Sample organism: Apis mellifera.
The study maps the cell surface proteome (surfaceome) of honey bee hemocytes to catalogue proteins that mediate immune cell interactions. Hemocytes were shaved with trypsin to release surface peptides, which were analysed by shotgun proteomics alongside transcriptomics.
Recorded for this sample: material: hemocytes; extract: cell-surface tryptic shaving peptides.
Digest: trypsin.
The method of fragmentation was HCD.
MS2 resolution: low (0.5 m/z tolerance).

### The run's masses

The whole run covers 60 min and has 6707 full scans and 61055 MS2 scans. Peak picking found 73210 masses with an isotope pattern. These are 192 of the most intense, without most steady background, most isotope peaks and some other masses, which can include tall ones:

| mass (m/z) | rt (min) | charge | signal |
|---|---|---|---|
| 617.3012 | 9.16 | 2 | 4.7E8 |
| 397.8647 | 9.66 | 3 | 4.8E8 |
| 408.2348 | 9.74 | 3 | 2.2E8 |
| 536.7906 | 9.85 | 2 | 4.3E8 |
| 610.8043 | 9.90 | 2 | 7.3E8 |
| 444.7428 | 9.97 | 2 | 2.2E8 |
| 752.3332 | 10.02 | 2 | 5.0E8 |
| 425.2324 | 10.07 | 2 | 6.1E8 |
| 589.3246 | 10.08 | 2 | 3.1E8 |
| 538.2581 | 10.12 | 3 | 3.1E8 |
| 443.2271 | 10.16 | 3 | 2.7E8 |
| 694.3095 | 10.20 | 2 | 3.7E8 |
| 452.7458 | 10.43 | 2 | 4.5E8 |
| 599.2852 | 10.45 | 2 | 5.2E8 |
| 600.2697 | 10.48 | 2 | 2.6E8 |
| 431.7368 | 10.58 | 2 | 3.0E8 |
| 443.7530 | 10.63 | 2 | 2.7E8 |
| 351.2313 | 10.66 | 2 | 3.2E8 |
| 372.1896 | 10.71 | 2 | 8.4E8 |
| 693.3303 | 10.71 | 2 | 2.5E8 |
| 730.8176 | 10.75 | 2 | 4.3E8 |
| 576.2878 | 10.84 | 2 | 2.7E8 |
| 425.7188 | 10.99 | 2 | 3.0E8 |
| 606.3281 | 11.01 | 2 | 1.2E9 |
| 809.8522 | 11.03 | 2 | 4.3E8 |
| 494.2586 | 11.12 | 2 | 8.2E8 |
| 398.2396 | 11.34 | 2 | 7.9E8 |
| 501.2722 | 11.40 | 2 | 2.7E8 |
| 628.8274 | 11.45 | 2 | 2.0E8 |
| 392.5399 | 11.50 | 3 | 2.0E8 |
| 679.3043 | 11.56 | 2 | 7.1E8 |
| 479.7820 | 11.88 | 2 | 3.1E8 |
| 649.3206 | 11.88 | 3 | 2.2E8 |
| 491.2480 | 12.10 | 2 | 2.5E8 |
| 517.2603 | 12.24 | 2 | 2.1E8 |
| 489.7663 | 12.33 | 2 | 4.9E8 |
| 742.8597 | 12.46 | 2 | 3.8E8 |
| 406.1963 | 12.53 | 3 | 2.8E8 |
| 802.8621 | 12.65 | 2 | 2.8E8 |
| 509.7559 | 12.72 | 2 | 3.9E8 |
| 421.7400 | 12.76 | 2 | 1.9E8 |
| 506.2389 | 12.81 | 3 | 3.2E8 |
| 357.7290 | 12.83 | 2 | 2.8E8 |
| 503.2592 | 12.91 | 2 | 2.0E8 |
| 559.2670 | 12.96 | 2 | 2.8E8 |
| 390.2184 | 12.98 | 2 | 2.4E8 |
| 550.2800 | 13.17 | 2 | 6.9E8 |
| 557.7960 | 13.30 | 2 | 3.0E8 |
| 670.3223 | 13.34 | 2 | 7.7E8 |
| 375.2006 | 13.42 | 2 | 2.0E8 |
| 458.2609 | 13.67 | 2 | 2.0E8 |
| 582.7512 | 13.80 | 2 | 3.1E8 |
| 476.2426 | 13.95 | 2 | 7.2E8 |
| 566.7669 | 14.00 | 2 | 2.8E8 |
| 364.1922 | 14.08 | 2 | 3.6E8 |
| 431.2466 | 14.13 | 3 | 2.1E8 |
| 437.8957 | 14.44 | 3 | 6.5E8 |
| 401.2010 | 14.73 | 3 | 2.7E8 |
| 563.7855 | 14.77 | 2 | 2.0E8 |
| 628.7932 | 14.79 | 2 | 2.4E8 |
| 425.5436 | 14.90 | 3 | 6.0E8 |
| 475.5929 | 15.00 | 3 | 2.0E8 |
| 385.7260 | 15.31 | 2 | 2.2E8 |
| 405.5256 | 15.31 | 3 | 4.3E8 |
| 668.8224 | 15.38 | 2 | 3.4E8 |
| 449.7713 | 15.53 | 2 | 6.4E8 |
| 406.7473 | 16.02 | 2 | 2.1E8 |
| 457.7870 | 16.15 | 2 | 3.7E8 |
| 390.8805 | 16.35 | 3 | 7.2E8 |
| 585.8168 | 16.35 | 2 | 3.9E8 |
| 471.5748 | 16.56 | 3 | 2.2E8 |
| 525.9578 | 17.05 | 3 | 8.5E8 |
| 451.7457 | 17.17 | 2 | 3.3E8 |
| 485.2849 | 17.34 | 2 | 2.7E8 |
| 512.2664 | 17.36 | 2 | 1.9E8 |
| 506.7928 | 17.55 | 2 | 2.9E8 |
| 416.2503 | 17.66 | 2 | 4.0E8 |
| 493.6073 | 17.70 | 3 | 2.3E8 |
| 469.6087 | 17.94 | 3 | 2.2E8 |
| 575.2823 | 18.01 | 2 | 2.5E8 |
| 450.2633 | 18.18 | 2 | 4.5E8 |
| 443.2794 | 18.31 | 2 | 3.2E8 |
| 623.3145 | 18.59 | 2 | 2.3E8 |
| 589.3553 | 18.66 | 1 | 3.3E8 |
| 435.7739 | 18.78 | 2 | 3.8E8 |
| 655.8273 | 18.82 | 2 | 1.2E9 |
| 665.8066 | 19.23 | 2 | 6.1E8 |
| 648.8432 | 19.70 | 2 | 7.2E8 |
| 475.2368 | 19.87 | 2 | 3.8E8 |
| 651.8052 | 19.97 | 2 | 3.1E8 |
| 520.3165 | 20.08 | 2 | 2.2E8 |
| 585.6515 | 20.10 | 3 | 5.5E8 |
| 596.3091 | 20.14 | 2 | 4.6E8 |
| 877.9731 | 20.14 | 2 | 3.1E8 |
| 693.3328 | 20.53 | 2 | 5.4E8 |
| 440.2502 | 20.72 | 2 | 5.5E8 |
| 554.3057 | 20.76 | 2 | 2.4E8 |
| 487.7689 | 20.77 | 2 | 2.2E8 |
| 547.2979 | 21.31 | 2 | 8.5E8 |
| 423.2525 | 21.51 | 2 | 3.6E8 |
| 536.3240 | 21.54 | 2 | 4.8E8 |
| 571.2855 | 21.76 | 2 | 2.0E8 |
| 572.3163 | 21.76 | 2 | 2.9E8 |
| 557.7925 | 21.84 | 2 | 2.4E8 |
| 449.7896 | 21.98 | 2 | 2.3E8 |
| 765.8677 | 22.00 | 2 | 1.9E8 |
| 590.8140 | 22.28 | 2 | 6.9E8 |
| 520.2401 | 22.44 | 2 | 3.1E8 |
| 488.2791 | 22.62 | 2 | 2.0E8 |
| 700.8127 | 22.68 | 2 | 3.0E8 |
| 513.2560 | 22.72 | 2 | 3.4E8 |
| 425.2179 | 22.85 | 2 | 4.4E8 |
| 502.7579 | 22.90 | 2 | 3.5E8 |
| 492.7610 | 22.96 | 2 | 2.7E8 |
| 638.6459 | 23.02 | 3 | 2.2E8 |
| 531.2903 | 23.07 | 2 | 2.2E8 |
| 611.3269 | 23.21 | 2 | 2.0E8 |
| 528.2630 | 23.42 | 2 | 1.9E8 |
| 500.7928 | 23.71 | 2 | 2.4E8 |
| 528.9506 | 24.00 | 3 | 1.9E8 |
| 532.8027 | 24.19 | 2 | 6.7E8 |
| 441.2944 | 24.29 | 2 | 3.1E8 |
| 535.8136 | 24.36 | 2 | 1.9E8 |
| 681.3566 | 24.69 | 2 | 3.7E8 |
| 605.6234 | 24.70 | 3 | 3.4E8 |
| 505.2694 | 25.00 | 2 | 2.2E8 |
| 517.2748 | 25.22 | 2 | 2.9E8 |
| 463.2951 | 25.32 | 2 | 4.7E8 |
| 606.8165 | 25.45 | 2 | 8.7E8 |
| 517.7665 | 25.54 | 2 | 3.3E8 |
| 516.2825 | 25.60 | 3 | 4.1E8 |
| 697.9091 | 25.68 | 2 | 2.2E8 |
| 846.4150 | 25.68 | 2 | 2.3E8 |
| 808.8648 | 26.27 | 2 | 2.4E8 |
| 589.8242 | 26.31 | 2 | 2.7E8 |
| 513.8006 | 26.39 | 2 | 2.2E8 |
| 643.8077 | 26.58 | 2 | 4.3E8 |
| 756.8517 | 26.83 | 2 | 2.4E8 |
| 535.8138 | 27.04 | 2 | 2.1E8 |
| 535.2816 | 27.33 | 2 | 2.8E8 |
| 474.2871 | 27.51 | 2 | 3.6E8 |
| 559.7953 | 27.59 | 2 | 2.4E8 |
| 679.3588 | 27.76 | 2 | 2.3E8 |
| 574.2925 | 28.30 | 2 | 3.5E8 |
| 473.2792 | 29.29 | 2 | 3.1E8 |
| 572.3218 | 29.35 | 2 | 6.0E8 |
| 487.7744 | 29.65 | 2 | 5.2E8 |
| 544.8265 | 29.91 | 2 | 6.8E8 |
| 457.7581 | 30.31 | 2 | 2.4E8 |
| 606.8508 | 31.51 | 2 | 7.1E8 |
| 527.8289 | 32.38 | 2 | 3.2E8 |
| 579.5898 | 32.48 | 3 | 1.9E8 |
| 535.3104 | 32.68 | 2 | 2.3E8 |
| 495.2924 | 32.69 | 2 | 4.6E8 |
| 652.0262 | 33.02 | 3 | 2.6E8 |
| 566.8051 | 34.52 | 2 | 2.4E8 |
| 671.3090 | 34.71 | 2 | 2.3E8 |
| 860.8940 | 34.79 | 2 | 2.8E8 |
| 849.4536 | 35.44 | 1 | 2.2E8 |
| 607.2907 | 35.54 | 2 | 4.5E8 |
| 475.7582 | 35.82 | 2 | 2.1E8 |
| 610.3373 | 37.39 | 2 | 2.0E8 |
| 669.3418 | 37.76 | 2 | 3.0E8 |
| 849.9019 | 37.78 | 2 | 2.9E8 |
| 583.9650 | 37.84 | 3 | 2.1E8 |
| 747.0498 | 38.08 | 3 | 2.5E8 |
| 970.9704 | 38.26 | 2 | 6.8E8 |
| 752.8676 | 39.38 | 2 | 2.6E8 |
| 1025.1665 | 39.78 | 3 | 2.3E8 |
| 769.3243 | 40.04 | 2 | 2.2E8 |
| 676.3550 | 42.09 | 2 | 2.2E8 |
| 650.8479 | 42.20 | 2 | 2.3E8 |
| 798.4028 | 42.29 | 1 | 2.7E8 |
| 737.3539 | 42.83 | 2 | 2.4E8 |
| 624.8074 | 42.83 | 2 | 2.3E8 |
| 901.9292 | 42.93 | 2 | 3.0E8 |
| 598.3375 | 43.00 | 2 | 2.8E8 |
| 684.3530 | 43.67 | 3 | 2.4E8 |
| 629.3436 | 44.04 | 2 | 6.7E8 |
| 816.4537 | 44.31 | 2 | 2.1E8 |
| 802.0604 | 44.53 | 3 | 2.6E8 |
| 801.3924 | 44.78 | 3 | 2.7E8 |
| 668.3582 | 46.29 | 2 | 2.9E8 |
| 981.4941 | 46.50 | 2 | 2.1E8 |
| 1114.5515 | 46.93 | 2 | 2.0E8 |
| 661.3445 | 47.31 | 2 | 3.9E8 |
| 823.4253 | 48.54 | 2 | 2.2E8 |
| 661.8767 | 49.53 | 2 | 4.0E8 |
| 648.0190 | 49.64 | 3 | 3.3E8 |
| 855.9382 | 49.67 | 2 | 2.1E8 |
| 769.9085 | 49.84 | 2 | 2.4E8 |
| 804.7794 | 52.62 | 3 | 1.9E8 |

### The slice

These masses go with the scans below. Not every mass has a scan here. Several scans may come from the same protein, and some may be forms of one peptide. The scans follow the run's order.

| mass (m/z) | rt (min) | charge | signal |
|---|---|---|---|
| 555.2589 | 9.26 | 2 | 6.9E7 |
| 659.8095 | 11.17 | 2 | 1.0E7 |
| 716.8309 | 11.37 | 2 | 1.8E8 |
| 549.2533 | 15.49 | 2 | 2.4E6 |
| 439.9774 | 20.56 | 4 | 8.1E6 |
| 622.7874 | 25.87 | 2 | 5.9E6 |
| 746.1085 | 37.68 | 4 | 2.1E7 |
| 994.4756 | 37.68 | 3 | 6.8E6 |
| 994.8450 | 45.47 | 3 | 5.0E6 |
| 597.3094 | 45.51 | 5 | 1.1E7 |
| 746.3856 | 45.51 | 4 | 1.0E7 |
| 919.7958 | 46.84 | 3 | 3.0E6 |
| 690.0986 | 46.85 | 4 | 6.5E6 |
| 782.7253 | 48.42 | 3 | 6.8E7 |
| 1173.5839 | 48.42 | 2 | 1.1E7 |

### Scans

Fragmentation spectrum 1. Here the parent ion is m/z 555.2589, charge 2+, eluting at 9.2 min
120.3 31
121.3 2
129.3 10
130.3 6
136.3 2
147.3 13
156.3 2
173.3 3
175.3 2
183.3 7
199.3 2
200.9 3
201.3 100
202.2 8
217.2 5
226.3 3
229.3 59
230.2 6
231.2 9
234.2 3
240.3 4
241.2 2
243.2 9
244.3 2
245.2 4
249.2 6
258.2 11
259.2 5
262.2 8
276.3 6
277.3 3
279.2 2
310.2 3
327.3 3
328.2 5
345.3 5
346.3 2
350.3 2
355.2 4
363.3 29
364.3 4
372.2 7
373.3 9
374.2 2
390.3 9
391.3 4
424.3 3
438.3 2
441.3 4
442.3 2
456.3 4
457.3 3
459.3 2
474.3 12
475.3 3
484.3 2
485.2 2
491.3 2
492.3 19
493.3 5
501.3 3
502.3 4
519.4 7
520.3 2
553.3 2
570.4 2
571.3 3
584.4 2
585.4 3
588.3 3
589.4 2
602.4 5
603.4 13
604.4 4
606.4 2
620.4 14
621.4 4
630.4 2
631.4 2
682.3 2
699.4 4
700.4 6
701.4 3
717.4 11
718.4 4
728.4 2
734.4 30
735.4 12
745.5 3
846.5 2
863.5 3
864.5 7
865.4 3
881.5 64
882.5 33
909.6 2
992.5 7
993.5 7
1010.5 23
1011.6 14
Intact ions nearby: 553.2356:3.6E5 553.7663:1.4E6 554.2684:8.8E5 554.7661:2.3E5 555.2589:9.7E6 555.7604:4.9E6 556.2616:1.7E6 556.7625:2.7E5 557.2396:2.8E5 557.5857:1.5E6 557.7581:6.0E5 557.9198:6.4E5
Ion assignments: 147.3 (y1) | 276.3 (y2) | 363.3 (y3) | 492.3 (y4) | 620.4 (y5) | 734.4 (y6) | 881.5 (y7) | 1010.5 (y8) | 229.3 (b2) | 258.2 (y2-H2O) | 345.3 (y3-H2O) | 474.3 (y4-H2O) | 602.4 (y5-H2O) | 603.4 (y5-NH3) | 717.4 (y6-NH3) | 863.5 (y7-H2O) | 864.5 (y7-NH3) | 992.5 (y8-H2O) | 201.3 (a2) | 120.3 (imm. F) | 364.3 (y3 M+1) | 493.3 (y4 M+1) | 604.4 (y5-NH3 M+1) | 621.4 (y5 M+1) | 718.4 (y6-NH3 M+1) | 735.4 (y6 M+1) | 865.4 (y7-NH3 M+1) | 882.5 (y7 M+1) | 1011.6 (y8 M+1)
Sequence: VEFNQESEK - almost certain, 99%
Source protein: Bee antiviral protein-1 (bap-1, A0A222LPT2)

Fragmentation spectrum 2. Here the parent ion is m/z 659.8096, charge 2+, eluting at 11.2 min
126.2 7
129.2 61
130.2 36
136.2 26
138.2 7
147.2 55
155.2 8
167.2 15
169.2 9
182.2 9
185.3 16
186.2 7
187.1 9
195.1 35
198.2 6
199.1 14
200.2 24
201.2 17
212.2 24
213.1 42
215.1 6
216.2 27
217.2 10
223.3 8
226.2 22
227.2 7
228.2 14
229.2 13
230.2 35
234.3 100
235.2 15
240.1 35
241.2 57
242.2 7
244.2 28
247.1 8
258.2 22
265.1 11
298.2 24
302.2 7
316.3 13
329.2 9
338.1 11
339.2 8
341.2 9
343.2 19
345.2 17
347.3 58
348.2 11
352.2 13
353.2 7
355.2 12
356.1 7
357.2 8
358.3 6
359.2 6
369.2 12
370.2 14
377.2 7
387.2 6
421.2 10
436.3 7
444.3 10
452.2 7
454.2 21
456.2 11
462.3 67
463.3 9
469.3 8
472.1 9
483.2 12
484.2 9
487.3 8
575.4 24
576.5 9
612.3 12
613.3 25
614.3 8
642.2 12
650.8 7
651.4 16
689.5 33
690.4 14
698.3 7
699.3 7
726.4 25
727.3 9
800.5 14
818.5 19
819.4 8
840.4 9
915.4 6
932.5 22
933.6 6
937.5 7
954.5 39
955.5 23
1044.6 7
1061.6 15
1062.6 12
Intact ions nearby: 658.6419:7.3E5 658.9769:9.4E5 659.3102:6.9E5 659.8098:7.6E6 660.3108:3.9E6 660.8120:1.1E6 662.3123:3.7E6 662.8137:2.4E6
Ion assignments: 147.2 (y1) | 234.3 (y2) | 347.3 (y3) | 462.3 (y4) | 575.4 (y5) | 689.5 (y6) | 345.2 (y6^2+) | 818.5 (y7) | 932.5 (y8) | 1061.6 (y9) | 258.2 (b2) | 387.2 (b3) | 129.2 (y1-H2O) | 216.2 (y2-H2O) | 444.3 (y4-H2O) | 800.5 (y7-H2O) | 915.4 (y8-NH3) | 1044.6 (y9-NH3) | 240.1 (b2-H2O) | 241.2 (b2-NH3) | 369.2 (b3-H2O) | 370.2 (b3-NH3) | 483.2 (b4-H2O) | 612.3 (b5-H2O) | 613.3 (b5-NH3) | 726.4 (b6-H2O) | 840.4 (b7-NH3) | 954.5 (b8-H2O) | 230.2 (a2) | 463.3 (y4 M+1) | 576.5 (y5 M+1) | 614.3 (b5-NH3 M+1) | 690.4 (y6 M+1) | 819.4 (y7 M+1) | 933.6 (y8 M+1) | 955.5 (b8-H2O M+1) | 1062.6 (y9 M+1)
Sequence: QEENENIDLSK - almost certain, 99%
Source protein: Bee antiviral protein-1 (bap-1, A0A222LPT2)

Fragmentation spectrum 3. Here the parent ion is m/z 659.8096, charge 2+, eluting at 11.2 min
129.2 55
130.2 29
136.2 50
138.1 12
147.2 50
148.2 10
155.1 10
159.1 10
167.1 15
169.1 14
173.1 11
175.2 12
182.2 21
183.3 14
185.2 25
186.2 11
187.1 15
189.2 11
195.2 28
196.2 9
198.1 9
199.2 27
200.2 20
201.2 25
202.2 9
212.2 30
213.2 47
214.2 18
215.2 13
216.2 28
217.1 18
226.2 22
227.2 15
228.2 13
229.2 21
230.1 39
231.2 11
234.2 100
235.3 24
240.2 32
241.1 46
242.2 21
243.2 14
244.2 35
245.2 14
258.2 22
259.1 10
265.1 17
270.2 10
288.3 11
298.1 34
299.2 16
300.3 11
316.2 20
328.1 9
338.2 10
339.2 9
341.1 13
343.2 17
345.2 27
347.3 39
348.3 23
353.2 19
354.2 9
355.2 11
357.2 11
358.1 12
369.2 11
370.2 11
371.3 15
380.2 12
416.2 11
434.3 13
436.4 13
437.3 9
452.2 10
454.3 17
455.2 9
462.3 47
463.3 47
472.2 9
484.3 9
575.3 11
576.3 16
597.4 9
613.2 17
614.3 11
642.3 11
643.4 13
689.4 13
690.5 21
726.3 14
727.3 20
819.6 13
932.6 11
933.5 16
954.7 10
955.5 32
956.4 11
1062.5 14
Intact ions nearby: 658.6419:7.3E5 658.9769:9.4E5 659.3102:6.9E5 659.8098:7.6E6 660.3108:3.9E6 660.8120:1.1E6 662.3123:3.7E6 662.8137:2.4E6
The same precursor as scan 2 and at about the same time. Recurring here: that scan's b2, y1, y2, y3, y4, y5, y6 and y8.
Ion assignments: 147.2 (y1) | 234.2 (y2) | 347.3 (y3) | 462.3 (y4) | 575.3 (y5) | 288.3 (y5^2+) | 689.4 (y6) | 932.6 (y8) | 258.2 (b2) | 129.2 (y1-H2O) | 216.2 (y2-H2O) | 240.2 (b2-H2O) | 241.1 (b2-NH3) | 369.2 (b3-H2O) | 484.3 (b4-NH3) | 613.2 (b5-NH3) | 726.3 (b6-H2O) | 727.3 (b6-NH3) | 230.1 (a2)
Sequence: QEENENIDLSK - almost certain, 99%
Source protein: Bee antiviral protein-1 (bap-1, A0A222LPT2)

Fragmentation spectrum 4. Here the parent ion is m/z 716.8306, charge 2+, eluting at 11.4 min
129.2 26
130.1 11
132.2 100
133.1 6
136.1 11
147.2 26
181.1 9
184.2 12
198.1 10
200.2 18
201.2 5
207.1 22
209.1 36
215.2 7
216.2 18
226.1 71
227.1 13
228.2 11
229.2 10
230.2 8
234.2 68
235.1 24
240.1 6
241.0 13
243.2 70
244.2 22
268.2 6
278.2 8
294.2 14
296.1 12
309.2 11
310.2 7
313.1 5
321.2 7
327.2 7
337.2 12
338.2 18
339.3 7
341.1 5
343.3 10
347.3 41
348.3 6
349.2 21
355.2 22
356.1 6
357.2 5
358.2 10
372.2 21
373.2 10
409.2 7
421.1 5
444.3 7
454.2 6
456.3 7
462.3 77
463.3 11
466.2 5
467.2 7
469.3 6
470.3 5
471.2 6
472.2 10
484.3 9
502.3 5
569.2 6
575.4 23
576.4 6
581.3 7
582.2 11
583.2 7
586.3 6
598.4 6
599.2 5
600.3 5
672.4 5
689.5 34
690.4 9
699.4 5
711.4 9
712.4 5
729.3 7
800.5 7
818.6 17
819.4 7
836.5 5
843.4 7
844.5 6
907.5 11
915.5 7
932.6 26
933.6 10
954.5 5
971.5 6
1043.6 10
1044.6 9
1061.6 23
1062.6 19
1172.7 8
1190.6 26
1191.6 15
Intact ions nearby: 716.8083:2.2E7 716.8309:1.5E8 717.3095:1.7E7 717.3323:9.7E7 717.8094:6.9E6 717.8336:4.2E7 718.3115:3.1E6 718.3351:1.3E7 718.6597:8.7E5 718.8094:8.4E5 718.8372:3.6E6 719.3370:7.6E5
Compared with scan 2, this peptide measures about 114.04 Da heavier. Recurring here: scan 2's y2, y3, y4, y5, y6, y7, y8 and y9. Shifted by that mass: scan 2's b2 to 372.2 (b3 here).
Ion assignments: 147.2 (y1) | 234.2 (y2) | 347.3 (y3) | 462.3 (y4) | 575.4 (y5) | 689.5 (y6) | 818.6 (y7) | 932.6 (y8) | 1061.6 (y9) | 1190.6 (y10) | 243.2 (b2) | 372.2 (b3) | 971.5 (b8) | 129.2 (y1-H2O) | 216.2 (y2-H2O) | 444.3 (y4-H2O) | 672.4 (y6-NH3) | 800.5 (y7-H2O) | 915.5 (y8-NH3) | 1172.7 (y10-H2O) | 226.1 (b2-NH3) | 355.2 (b3-NH3) | 484.3 (b4-NH3) | 598.4 (b5-NH3) | 954.5 (b8-NH3) | 215.2 (a2) | 356.1 (b3-NH3 M+1) | 463.3 (y4 M+1) | 576.4 (y5 M+1) | 690.4 (y6 M+1) | 819.4 (y7 M+1) | 933.6 (y8 M+1) | 1062.6 (y9 M+1) | 1191.6 (y10 M+1)
Sequence: NQEENENIDLSK - almost certain, 99%
Source protein: Bee antiviral protein-1 (bap-1, A0A222LPT2)

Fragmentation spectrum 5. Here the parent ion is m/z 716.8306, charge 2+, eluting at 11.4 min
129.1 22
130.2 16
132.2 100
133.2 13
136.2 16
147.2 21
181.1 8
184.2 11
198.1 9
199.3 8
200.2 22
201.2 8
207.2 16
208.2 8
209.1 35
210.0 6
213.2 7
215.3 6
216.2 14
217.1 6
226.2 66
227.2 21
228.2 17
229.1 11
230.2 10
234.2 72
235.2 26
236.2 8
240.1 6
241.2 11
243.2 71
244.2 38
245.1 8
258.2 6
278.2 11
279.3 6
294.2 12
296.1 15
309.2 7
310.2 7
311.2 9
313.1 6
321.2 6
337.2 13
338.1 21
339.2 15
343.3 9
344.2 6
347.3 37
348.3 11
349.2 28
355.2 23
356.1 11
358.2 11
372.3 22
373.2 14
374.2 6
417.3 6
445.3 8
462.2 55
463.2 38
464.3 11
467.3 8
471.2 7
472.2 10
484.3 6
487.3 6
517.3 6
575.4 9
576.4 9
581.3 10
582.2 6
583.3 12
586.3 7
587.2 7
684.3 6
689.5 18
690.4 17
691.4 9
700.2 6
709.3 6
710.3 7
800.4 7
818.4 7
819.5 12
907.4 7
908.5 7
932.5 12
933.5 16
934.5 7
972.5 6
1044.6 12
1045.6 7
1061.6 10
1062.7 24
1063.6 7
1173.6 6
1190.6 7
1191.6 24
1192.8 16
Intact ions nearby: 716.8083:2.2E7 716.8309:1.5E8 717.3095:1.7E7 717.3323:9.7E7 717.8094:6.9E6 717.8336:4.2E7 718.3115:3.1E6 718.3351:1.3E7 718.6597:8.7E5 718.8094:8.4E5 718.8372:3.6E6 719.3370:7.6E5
The same precursor as scan 4 and at about the same time. Recurring here: that scan's y3, y4, y5, y6, y7, y8, y9 and y10.
Ion assignments: 147.2 (y1) | 234.2 (y2) | 347.3 (y3) | 462.2 (y4) | 575.4 (y5) | 689.5 (y6) | 818.4 (y7) | 932.5 (y8) | 1061.6 (y9) | 1190.6 (y10) | 243.2 (b2) | 372.3 (b3) | 129.1 (y1-H2O) | 216.2 (y2-H2O) | 445.3 (y4-NH3) | 1173.6 (y10-NH3) | 226.2 (b2-NH3) | 355.2 (b3-NH3) | 484.3 (b4-NH3) | 215.3 (a2)
Sequence: NQEENENIDLSK - almost certain, 99%
Source protein: Bee antiviral protein-1 (bap-1, A0A222LPT2)

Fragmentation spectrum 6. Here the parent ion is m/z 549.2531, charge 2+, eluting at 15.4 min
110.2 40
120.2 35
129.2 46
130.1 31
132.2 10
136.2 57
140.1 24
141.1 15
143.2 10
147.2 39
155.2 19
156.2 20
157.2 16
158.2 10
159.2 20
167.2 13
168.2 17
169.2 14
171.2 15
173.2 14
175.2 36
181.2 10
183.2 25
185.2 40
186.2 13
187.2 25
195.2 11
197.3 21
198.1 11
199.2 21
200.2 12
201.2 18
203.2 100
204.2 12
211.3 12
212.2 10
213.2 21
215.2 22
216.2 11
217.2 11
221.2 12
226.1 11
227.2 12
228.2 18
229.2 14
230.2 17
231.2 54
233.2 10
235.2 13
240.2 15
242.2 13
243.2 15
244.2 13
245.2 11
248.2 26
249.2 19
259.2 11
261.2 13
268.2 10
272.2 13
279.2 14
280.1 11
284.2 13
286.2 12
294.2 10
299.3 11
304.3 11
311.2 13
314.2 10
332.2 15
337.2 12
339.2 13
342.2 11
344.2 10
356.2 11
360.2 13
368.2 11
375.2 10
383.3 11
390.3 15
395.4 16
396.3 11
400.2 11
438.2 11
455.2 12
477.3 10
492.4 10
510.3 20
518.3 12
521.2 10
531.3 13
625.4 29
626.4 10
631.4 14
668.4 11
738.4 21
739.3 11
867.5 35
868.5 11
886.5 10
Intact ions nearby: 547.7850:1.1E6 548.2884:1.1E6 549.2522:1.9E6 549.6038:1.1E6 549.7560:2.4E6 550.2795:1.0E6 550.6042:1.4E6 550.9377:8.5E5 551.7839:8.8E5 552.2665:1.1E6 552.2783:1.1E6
Ion assignments: 147.2 (y1) | 248.2 (y2) | 395.4 (y3) | 510.3 (y4) | 625.4 (y5) | 738.4 (y6) | 867.5 (y7) | 231.2 (b2) | 360.2 (b3) | 129.2 (y1-H2O) | 230.2 (y2-H2O) | 213.2 (b2-H2O) | 342.2 (b3-H2O) | 455.2 (b4-H2O) | 203.2 (a2) | 332.2 (a3) | 120.2 (imm. F) | 626.4 (y5 M+1) | 739.3 (y6 M+1) | 868.5 (y7 M+1)
Sequence: TEEIDDFTK - almost certain, 99%
Source protein: Bee antiviral protein-1 (bap-1, A0A222LPT2)

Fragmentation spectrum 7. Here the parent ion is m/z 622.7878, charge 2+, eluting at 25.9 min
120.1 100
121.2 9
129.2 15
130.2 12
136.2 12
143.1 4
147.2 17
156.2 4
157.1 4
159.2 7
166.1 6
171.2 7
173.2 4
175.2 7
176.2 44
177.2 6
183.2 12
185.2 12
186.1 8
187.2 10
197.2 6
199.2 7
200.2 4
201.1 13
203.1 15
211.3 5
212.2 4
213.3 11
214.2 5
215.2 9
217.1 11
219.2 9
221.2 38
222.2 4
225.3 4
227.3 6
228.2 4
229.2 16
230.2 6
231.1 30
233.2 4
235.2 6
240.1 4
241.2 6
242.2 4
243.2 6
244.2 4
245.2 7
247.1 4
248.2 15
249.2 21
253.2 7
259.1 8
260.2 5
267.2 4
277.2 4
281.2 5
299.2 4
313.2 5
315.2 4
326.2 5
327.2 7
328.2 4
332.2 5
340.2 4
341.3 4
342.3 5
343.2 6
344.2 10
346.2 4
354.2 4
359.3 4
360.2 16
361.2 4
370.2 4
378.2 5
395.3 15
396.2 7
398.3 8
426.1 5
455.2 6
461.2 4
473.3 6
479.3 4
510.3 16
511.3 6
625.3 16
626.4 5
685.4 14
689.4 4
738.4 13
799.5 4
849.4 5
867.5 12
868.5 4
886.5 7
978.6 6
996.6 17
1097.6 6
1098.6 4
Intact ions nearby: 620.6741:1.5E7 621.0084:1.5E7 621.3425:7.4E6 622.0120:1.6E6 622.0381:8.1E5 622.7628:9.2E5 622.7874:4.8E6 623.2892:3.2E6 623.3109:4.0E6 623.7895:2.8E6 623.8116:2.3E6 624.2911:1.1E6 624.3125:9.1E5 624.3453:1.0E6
Against scan 6, the neutral mass is about 147.07 Da heavier. Shared peaks include scan 6's y1, y2, y3, y4, y5, y6 and y7. Shifted by that mass: scan 6's b2 to 378.2 (b3 here).
Ion assignments: 147.2 (y1) | 248.2 (y2) | 395.3 (y3) | 510.3 (y4) | 625.3 (y5) | 738.4 (y6) | 867.5 (y7) | 996.6 (y8) | 1097.6 (y9) | 249.2 (b2) | 378.2 (b3) | 129.2 (y1-H2O) | 849.4 (y7-H2O) | 978.6 (y8-H2O) | 231.1 (b2-H2O) | 360.2 (b3-H2O) | 221.2 (a2) | 479.3 (a4) | 361.2 (b3-H2O M+1) | 511.3 (y4 M+1) | 626.4 (y5 M+1) | 868.5 (y7 M+1)
Sequence: FTEEIDDFTK - almost certain, 99%
Source protein: Bee antiviral protein-1 (bap-1, A0A222LPT2)

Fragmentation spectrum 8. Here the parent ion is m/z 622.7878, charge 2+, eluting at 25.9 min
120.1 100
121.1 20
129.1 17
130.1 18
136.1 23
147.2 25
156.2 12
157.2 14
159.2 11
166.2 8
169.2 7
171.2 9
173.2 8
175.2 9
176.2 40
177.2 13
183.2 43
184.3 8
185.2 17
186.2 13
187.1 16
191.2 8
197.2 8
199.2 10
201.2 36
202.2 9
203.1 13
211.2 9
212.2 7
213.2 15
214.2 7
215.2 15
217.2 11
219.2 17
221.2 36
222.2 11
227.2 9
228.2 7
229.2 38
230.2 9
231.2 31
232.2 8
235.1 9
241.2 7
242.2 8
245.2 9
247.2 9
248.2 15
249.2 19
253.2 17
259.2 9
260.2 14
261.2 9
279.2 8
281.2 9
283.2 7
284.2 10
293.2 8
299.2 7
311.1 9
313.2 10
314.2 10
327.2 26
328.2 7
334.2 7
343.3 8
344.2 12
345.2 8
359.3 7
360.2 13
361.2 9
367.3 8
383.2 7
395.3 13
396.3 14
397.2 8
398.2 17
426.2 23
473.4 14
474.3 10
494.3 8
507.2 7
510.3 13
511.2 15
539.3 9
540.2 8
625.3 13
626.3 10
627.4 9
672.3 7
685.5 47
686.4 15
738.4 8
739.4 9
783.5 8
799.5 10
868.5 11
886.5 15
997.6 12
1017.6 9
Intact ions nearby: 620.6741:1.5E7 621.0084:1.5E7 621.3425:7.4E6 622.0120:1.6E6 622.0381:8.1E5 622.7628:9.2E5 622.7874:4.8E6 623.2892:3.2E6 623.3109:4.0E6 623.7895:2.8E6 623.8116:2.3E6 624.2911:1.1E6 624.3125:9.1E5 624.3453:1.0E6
Same precursor as scan 7 and at about the same time. Shared peaks include that scan's b2, y1, y2, y3, y4, y5 and y6.
Ion assignments: 147.2 (y1) | 248.2 (y2) | 395.3 (y3) | 510.3 (y4) | 625.3 (y5) | 738.4 (y6) | 249.2 (b2) | 507.2 (b4) | 997.6 (b8) | 129.1 (y1-H2O) | 130.1 (y1-NH3) | 360.2 (b3-H2O) | 221.2 (a2) | 231.2 (b2-H2O or y2-NH3)
Sequence: FTEEIDDFTK - almost certain, 99%
Source protein: Bee antiviral protein-1 (bap-1, A0A222LPT2)

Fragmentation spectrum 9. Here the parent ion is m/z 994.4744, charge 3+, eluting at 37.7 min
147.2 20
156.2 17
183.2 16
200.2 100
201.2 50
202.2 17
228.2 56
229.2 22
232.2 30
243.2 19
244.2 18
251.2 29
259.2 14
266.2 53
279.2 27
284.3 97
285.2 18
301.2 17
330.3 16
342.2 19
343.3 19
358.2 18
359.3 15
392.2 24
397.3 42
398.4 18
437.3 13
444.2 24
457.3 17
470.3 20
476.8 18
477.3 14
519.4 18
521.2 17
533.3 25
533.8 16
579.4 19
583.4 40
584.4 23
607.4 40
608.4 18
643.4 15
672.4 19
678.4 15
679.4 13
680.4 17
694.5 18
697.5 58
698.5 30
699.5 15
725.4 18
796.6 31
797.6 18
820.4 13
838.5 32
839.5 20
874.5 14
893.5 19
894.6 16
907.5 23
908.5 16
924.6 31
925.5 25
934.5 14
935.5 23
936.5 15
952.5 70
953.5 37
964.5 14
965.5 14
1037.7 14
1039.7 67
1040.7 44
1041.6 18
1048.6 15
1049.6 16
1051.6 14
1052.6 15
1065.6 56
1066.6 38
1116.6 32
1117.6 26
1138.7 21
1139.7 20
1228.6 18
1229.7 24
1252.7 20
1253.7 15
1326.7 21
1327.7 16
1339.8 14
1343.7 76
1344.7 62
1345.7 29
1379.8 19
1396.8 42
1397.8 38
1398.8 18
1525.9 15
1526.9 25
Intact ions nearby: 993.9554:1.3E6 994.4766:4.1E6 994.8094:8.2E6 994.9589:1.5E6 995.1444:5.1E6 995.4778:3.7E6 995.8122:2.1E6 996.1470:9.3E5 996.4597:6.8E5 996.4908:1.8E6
Ion assignments: 147.2 (y1) | 284.3 (y2) | 397.3 (y3) | 583.4 (y4) | 697.5 (y5) | 796.6 (y6) | 924.6 (y7) | 1039.7 (y8) | 1138.7 (y9) | 1252.7 (y10) | 1339.8 (y11) | 1396.8 (y12) | 1525.9 (y13) | 228.2 (b2) | 342.2 (b3) | 470.3 (b4) | 607.4 (b5) | 694.5 (b6) | 838.5 (b8) | 952.5 (b9) | 476.8 (b9^2+) | 1065.6 (b10) | 533.3 (b10^2+) | 1228.6 (b11) | 1343.7 (b12) | 672.4 (b12^2+) | 266.2 (y2-H2O) | 680.4 (y5-NH3) | 907.5 (y7-NH3) | 1379.8 (y12-NH3) | 934.5 (b9-H2O) | 935.5 (b9-NH3) | 1048.6 (b10-NH3) | 200.2 (a2) | 608.4 (b5 M+1) | 698.5 (y5 M+1) | 797.6 (y6 M+1) | 839.5 (b8 M+1) | 908.5 (y7-NH3 M+1) | 936.5 (b9-NH3 M+1) | 953.5 (b9 M+1) | 1040.7 (y8 M+1) | 1066.6 (b10 M+1) | 1253.7 (y10 M+1) | 1344.7 (b12 M+1) | 1397.8 (y12 M+1)
Sequence: NLNQHSGSNLYDIEGSNVDQVNWLHK - almost certain, 99%
Source protein: Bee antiviral protein-1 (bap-1, A0A222LPT2)

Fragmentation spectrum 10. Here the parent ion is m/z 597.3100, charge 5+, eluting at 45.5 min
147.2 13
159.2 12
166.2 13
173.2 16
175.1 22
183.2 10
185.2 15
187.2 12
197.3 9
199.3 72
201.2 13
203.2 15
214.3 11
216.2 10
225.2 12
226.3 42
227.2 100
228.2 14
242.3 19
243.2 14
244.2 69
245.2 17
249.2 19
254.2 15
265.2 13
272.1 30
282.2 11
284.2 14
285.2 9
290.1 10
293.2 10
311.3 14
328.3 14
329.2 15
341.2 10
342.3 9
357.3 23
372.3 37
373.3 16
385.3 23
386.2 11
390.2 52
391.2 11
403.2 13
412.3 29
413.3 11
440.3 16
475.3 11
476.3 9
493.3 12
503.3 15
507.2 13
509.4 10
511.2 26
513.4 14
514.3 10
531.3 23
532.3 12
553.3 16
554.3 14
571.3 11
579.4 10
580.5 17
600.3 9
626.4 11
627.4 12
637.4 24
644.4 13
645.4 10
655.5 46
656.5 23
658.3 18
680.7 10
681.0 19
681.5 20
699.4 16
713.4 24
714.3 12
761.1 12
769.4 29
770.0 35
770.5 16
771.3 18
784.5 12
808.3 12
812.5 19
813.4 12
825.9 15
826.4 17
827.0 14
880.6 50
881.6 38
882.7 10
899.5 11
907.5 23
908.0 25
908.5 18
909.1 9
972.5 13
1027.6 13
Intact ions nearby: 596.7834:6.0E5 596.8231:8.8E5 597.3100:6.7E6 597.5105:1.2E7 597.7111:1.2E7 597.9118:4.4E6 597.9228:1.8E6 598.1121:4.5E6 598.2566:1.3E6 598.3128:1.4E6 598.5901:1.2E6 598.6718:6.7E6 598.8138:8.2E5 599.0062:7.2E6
Ion assignments: 147.2 (y1) | 244.2 (y2) | 372.3 (y3) | 655.5 (y6) | 880.6 (y8) | 1027.6 (y9) | 769.4 (y14^2+) | 825.9 (y15^2+) | 907.5 (y16^2+) | 203.2 (b2) | 290.1 (b3) | 403.2 (b4) | 531.3 (b5) | 644.4 (b6) | 226.3 (y2-H2O) | 227.2 (y2-NH3) | 637.4 (y6-H2O) | 272.1 (b3-H2O) | 385.3 (b4-H2O) | 627.4 (b6-NH3) | 713.4 (b7-H2O) | 175.1 (a2) | 626.4 (b6-H2O or y11^2+) | 656.5 (y6 M+1)
Sequence: DSSLQISVIPEYLGNDSHFPKPADKPK - almost certain, 99%
Source protein: Bee antiviral protein-1 (bap-1, A0A222LPT2)

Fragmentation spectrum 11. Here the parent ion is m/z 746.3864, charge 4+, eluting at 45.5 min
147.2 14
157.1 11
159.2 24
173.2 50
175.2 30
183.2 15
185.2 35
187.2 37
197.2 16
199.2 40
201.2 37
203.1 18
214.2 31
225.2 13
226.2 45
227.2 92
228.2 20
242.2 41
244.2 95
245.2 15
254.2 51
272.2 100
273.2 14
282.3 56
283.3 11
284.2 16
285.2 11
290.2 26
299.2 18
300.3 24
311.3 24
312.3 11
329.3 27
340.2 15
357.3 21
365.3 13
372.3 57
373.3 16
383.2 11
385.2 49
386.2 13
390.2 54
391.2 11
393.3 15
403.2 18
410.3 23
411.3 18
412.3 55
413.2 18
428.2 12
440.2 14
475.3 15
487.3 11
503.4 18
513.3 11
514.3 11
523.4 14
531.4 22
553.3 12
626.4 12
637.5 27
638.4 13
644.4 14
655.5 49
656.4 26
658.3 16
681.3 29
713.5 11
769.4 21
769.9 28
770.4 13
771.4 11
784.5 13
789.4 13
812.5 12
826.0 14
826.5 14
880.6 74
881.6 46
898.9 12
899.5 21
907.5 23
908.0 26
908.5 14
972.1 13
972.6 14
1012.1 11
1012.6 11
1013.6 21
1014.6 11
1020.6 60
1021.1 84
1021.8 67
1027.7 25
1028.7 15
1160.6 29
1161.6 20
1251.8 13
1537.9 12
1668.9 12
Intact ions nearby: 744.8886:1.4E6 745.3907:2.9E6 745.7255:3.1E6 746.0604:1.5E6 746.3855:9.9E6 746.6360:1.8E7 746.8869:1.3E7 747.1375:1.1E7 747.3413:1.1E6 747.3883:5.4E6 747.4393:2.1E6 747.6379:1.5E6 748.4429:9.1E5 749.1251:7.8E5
Same neutral mass as scan 10, at another charge and at about the same time. The peaks in common include scan 10's y2, y3, y6, y8, y9, y14^2+, y15^2+ and y16^2+.
Ion assignments: 147.2 (y1) | 244.2 (y2) | 372.3 (y3) | 487.3 (y4) | 655.5 (y6) | 880.6 (y8) | 1027.7 (y9) | 1251.8 (y11) | 1537.9 (y14) | 769.4 (y14^2+) | 826.0 (y15^2+) | 907.5 (y16^2+) | 972.1 (y17^2+) | 1020.6 (y18^2+) | 203.1 (b2) | 290.2 (b3) | 403.2 (b4) | 531.4 (b5) | 644.4 (b6) | 226.2 (y2-H2O) | 637.5 (y6-H2O) | 185.2 (b2-H2O) | 272.2 (b3-H2O) | 385.2 (b4-H2O) | 513.3 (b5-H2O) | 713.5 (b7-H2O) | 175.2 (a2) | 503.4 (a5) | 626.4 (b6-H2O or y11^2+) | 373.3 (y3 M+1) | 386.2 (b4-H2O M+1) | 638.4 (y6-H2O M+1) | 656.4 (y6 M+1) | 881.6 (y8 M+1) | 1028.7 (y9 M+1)
Sequence: DSSLQISVIPEYLGNDSHFPKPADKPK - almost certain, 99%
Source protein: Bee antiviral protein-1 (bap-1, A0A222LPT2)

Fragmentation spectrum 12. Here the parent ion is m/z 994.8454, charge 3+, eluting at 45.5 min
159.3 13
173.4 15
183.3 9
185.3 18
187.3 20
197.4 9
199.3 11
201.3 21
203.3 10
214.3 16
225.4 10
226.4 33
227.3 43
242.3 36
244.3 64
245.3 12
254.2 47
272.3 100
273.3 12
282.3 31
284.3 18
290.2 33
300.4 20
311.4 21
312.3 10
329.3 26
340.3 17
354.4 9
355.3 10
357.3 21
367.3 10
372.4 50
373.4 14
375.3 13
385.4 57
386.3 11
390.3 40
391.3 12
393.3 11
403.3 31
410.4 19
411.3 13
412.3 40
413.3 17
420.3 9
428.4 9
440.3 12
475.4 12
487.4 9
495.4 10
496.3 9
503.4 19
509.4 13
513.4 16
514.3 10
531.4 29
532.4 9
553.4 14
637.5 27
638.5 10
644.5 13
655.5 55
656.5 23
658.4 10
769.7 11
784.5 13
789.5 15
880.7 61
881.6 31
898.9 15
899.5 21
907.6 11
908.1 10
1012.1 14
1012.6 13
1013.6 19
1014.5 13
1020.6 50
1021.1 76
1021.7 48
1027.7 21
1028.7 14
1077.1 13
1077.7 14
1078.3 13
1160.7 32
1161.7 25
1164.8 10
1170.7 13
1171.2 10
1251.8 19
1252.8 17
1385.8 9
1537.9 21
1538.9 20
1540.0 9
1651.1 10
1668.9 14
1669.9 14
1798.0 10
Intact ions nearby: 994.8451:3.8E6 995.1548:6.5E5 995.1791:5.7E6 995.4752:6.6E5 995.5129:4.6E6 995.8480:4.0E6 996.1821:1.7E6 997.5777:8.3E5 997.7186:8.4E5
The same neutral mass as scan 10, in a different charge state and at about the same time. Recurring here: that scan's b6, y2, y3, y6, y8, y9, y14^2+ and y16^2+.
Ion assignments: 244.3 (y2) | 372.4 (y3) | 487.4 (y4) | 655.5 (y6) | 880.7 (y8) | 1027.7 (y9) | 1164.8 (y10) | 1251.8 (y11) | 1537.9 (y14) | 769.7 (y14^2+) | 1651.1 (y15) | 907.6 (y16^2+) | 1020.6 (y18^2+) | 1077.1 (y19^2+) | 203.3 (b2) | 290.2 (b3) | 403.3 (b4) | 531.4 (b5) | 644.5 (b6) | 226.4 (y2-H2O) | 354.4 (y3-H2O) | 637.5 (y6-H2O) | 185.3 (b2-H2O) | 272.3 (b3-H2O) | 385.4 (b4-H2O) | 513.4 (b5-H2O) | 375.3 (a4) | 503.4 (a5) | 373.4 (y3 M+1) | 386.3 (b4-H2O M+1) | 532.4 (b5 M+1) | 656.5 (y6 M+1) | 881.6 (y8 M+1) | 1028.7 (y9 M+1) | 1252.8 (y11 M+1) | 1538.9 (y14 M+1)
Sequence: DSSLQISVIPEYLGNDSHFPKPADKPK - almost certain, 99%
Source protein: Bee antiviral protein-1 (bap-1, A0A222LPT2)

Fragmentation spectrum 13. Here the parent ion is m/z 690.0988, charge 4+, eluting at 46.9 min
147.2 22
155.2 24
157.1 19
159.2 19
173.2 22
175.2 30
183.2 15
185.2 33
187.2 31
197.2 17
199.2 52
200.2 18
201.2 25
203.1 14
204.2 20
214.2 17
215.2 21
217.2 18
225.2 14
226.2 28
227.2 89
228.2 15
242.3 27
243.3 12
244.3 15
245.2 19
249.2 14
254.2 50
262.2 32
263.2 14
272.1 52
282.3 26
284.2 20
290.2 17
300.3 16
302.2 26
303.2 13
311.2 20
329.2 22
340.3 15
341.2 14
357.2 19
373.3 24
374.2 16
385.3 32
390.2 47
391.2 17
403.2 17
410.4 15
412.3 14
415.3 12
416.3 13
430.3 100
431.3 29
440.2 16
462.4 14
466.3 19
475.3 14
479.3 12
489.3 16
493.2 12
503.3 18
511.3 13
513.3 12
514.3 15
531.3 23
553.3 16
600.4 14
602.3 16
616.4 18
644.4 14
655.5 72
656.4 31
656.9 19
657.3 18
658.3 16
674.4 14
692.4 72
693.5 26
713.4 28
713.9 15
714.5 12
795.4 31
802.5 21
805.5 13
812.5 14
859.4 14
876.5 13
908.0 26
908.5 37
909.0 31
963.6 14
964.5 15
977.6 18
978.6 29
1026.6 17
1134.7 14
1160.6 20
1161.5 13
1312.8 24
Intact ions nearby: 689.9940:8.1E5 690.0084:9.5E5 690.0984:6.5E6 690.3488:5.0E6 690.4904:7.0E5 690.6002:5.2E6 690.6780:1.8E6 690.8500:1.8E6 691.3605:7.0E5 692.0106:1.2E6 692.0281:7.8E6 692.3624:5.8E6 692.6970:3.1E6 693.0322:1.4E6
Relative to scan 10, the neutral mass is about 225.15 Da lighter. The peaks in common include that scan's b2, b3, b4, b5, b6 and y1. Shifted by that mass, divided by the ion's charge: scan 10's y6 to 430.3 (y4 here), y8 to 655.5 (y6 here), y9 to 802.5 (y7 here), y14^2+ to 656.9 (y12^2+ here).
Ion assignments: 147.2 (y1) | 262.2 (y2) | 430.3 (y4) | 655.5 (y6) | 802.5 (y7) | 1026.6 (y9) | 1312.8 (y12) | 656.9 (y12^2+) | 859.4 (y15^2+) | 908.0 (y16^2+) | 964.5 (y17^2+) | 203.1 (b2) | 290.2 (b3) | 403.2 (b4) | 531.3 (b5) | 644.4 (b6) | 978.6 (b18^2+) | 245.2 (y2-NH3) | 412.3 (y4-H2O) | 185.2 (b2-H2O) | 272.1 (b3-H2O) | 385.3 (b4-H2O) | 513.3 (b5-H2O) | 812.5 (b8-H2O) | 175.2 (a2) | 713.4 (y13^2+ or b7-H2O) | 431.3 (y4 M+1) | 656.4 (y6 M+1)
Sequence: DSSLQISVIPEYLGNDSHFPKPADK - almost certain, 99%
Source protein: Bee antiviral protein-1 (bap-1, A0A222LPT2)

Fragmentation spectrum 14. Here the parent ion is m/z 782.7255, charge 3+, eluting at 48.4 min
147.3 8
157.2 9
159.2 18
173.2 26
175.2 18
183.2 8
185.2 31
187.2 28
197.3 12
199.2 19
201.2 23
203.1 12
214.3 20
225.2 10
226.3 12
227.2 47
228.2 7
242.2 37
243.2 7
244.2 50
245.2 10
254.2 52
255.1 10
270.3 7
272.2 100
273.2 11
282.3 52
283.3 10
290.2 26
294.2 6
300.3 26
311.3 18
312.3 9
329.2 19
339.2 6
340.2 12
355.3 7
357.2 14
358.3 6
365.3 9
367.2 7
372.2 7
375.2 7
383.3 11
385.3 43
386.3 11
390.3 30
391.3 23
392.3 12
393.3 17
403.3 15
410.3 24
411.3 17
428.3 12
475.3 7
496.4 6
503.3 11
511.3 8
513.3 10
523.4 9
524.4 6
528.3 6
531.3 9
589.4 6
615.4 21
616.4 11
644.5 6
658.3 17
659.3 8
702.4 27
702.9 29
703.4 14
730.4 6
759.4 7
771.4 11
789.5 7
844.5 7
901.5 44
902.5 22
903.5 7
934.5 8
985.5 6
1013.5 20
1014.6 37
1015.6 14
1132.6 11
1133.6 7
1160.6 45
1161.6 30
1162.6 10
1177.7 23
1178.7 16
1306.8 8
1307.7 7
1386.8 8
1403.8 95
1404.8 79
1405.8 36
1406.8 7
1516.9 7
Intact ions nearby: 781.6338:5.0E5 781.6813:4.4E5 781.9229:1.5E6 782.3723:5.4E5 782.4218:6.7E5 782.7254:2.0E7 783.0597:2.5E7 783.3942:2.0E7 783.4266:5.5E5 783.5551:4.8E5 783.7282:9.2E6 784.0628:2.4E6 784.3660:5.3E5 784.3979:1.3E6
Against scan 13, the neutral mass is about 411.21 Da lighter. The peaks in common include scan 13's b2, b3, b4, b5, b6 and y1. Moved by the same mass, divided by the ion's charge: that scan's y6 to 244.2 (y2 here), y7 to 391.3 (y3 here), y9 to 615.4 (y5 here), y12 to 901.5 (y8 here), y16^2+ to 702.4 (y12^2+ here).
Ion assignments: 147.3 (y1) | 244.2 (y2) | 391.3 (y3) | 528.3 (y4) | 615.4 (y5) | 730.4 (y6) | 844.5 (y7) | 901.5 (y8) | 1014.6 (y9) | 1177.7 (y10) | 589.4 (y10^2+) | 393.3 (y10^3+) | 1306.8 (y11) | 1403.8 (y12) | 702.4 (y12^2+) | 1516.9 (y13) | 203.1 (b2) | 290.2 (b3) | 403.3 (b4) | 531.3 (b5) | 644.5 (b6) | 226.3 (y2-H2O) | 227.2 (y2-NH3) | 511.3 (y4-NH3) | 1160.6 (y10-NH3) | 1386.8 (y12-NH3) | 185.2 (b2-H2O) | 272.2 (b3-H2O) | 385.3 (b4-H2O) | 513.3 (b5-H2O) | 175.2 (a2) | 375.2 (a4) | 503.3 (a5) | 386.3 (b4-H2O M+1) | 616.4 (y5 M+1) | 902.5 (y8 M+1) | 1015.6 (y9 M+1) | 1161.6 (y10-NH3 M+1) | 1178.7 (y10 M+1) | 1307.7 (y11 M+1) | 1404.8 (y12 M+1)
Sequence: DSSLQISVIPEYLGNDSHFPK - almost certain, 99%
Source protein: Bee antiviral protein-1 (bap-1, A0A222LPT2)

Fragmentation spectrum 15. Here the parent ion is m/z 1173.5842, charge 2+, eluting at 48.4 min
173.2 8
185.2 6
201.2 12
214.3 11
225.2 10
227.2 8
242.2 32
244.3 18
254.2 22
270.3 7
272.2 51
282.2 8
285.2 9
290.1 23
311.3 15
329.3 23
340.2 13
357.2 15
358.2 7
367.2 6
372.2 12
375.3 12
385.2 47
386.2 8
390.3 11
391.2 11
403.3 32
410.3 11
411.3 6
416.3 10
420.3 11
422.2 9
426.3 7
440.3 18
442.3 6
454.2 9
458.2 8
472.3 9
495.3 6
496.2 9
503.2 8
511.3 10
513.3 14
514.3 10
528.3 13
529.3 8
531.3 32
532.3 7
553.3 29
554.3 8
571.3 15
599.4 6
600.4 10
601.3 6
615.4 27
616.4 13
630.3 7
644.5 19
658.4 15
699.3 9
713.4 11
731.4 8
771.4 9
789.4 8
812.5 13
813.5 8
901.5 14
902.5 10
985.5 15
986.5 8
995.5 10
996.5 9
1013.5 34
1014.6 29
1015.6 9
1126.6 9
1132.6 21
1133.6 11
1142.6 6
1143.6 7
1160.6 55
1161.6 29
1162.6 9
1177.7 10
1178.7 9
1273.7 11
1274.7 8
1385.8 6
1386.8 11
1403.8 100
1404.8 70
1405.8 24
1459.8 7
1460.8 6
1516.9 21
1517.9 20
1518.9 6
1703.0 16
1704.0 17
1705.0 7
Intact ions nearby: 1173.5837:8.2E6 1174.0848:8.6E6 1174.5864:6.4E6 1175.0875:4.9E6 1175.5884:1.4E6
Same neutral mass as scan 14, at another charge and at about the same time. The peaks in common include that scan's y3, y4, y5, y8, y9, y10, y12 and y13.
Ion assignments: 244.3 (y2) | 391.2 (y3) | 528.3 (y4) | 615.4 (y5) | 901.5 (y8) | 1014.6 (y9) | 1177.7 (y10) | 1403.8 (y12) | 1516.9 (y13) | 1703.0 (y15) | 290.1 (b3) | 403.3 (b4) | 531.3 (b5) | 644.5 (b6) | 731.4 (b7) | 1160.6 (y10-NH3) | 1385.8 (y12-H2O) | 185.2 (b2-H2O) | 272.2 (b3-H2O) | 385.2 (b4-H2O) | 513.3 (b5-H2O) | 812.5 (b8-H2O) | 375.3 (a4) | 713.4 (b7-H2O or y6-NH3) | 532.3 (b5 M+1) | 616.4 (y5 M+1) | 902.5 (y8 M+1) | 1015.6 (y9 M+1) | 1161.6 (y10-NH3 M+1) | 1178.7 (y10 M+1) | 1404.8 (y12 M+1) | 1517.9 (y13 M+1) | 1704.0 (y15 M+1)
Sequence: DSSLQISVIPEYLGNDSHFPK - almost certain, 99%
Source protein: Bee antiviral protein-1 (bap-1, A0A222LPT2)

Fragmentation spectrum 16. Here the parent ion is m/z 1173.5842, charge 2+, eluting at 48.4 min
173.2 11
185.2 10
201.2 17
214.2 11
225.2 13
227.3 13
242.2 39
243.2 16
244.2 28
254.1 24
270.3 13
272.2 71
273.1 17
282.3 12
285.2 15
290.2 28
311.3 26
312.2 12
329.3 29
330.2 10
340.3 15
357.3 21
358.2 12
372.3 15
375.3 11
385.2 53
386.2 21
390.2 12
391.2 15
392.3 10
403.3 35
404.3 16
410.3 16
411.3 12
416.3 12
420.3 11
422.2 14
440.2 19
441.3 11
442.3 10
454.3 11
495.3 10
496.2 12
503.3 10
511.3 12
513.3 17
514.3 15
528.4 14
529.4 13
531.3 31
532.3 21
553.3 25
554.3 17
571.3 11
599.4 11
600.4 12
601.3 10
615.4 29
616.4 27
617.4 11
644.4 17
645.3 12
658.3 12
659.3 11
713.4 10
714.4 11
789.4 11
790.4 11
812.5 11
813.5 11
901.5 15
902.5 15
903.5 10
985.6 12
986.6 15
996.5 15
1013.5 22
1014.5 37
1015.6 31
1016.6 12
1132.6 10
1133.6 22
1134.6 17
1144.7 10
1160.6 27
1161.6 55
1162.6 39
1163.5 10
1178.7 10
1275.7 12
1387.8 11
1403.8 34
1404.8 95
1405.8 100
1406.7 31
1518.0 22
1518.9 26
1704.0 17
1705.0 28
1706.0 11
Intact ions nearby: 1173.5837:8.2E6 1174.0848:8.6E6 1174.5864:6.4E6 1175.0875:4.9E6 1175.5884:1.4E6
Same precursor as scan 15 and at about the same time. The peaks in common include that scan's b6, y2, y3, y4, y5, y8, y9 and y12.
Ion assignments: 244.2 (y2) | 391.2 (y3) | 528.4 (y4) | 615.4 (y5) | 901.5 (y8) | 1014.5 (y9) | 1403.8 (y12) | 290.2 (b3) | 403.3 (b4) | 531.3 (b5) | 644.4 (b6) | 511.3 (y4-NH3) | 996.5 (y9-H2O) | 1160.6 (y10-NH3) | 185.2 (b2-H2O) | 272.2 (b3-H2O) | 385.2 (b4-H2O) | 513.3 (b5-H2O) | 714.4 (b7-NH3) | 812.5 (b8-H2O) | 813.5 (b8-NH3) | 375.3 (a4) | 503.3 (a5) | 713.4 (b7-H2O or y6-NH3)
Sequence: DSSLQISVIPEYLGNDSHFPK - almost certain, 99%
Source protein: Bee antiviral protein-1 (bap-1, A0A222LPT2)

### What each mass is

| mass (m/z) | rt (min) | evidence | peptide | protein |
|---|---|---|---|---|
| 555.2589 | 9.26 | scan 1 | VEFNQESEK | bap-1 |
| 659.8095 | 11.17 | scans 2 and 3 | QEENENIDLSK | bap-1 |
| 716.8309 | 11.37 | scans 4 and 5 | NQEENENIDLSK | bap-1 |
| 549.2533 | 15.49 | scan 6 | TEEIDDFTK | bap-1 |
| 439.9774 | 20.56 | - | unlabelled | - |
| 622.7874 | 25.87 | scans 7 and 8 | FTEEIDDFTK | bap-1 |
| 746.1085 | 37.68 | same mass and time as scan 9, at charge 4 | NLNQHSGSNLYDIEGSNVDQVNWLHK | bap-1 |
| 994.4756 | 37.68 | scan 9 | NLNQHSGSNLYDIEGSNVDQVNWLHK | bap-1 |
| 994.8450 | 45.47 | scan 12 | DSSLQISVIPEYLGNDSHFPKPADKPK | bap-1 |
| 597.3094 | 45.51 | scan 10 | DSSLQISVIPEYLGNDSHFPKPADKPK | bap-1 |
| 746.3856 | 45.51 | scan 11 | DSSLQISVIPEYLGNDSHFPKPADKPK | bap-1 |
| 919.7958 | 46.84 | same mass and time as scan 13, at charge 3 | DSSLQISVIPEYLGNDSHFPKPADK | bap-1 |
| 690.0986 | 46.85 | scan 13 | DSSLQISVIPEYLGNDSHFPKPADK | bap-1 |
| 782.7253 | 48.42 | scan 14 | DSSLQISVIPEYLGNDSHFPK | bap-1 |
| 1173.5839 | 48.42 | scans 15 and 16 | DSSLQISVIPEYLGNDSHFPK | bap-1 |

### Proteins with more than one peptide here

- Scans 1, 2, 3, 4, 5, 6, 7, 8, 9, 10, 11, 12, 13, 14, 15 and 16: 9 peptides of Bee antiviral protein-1 (bap-1, A0A222LPT2). These scans cover residues 1064-1073, 1079-1114 and 1172-1209 of its 1511 residues.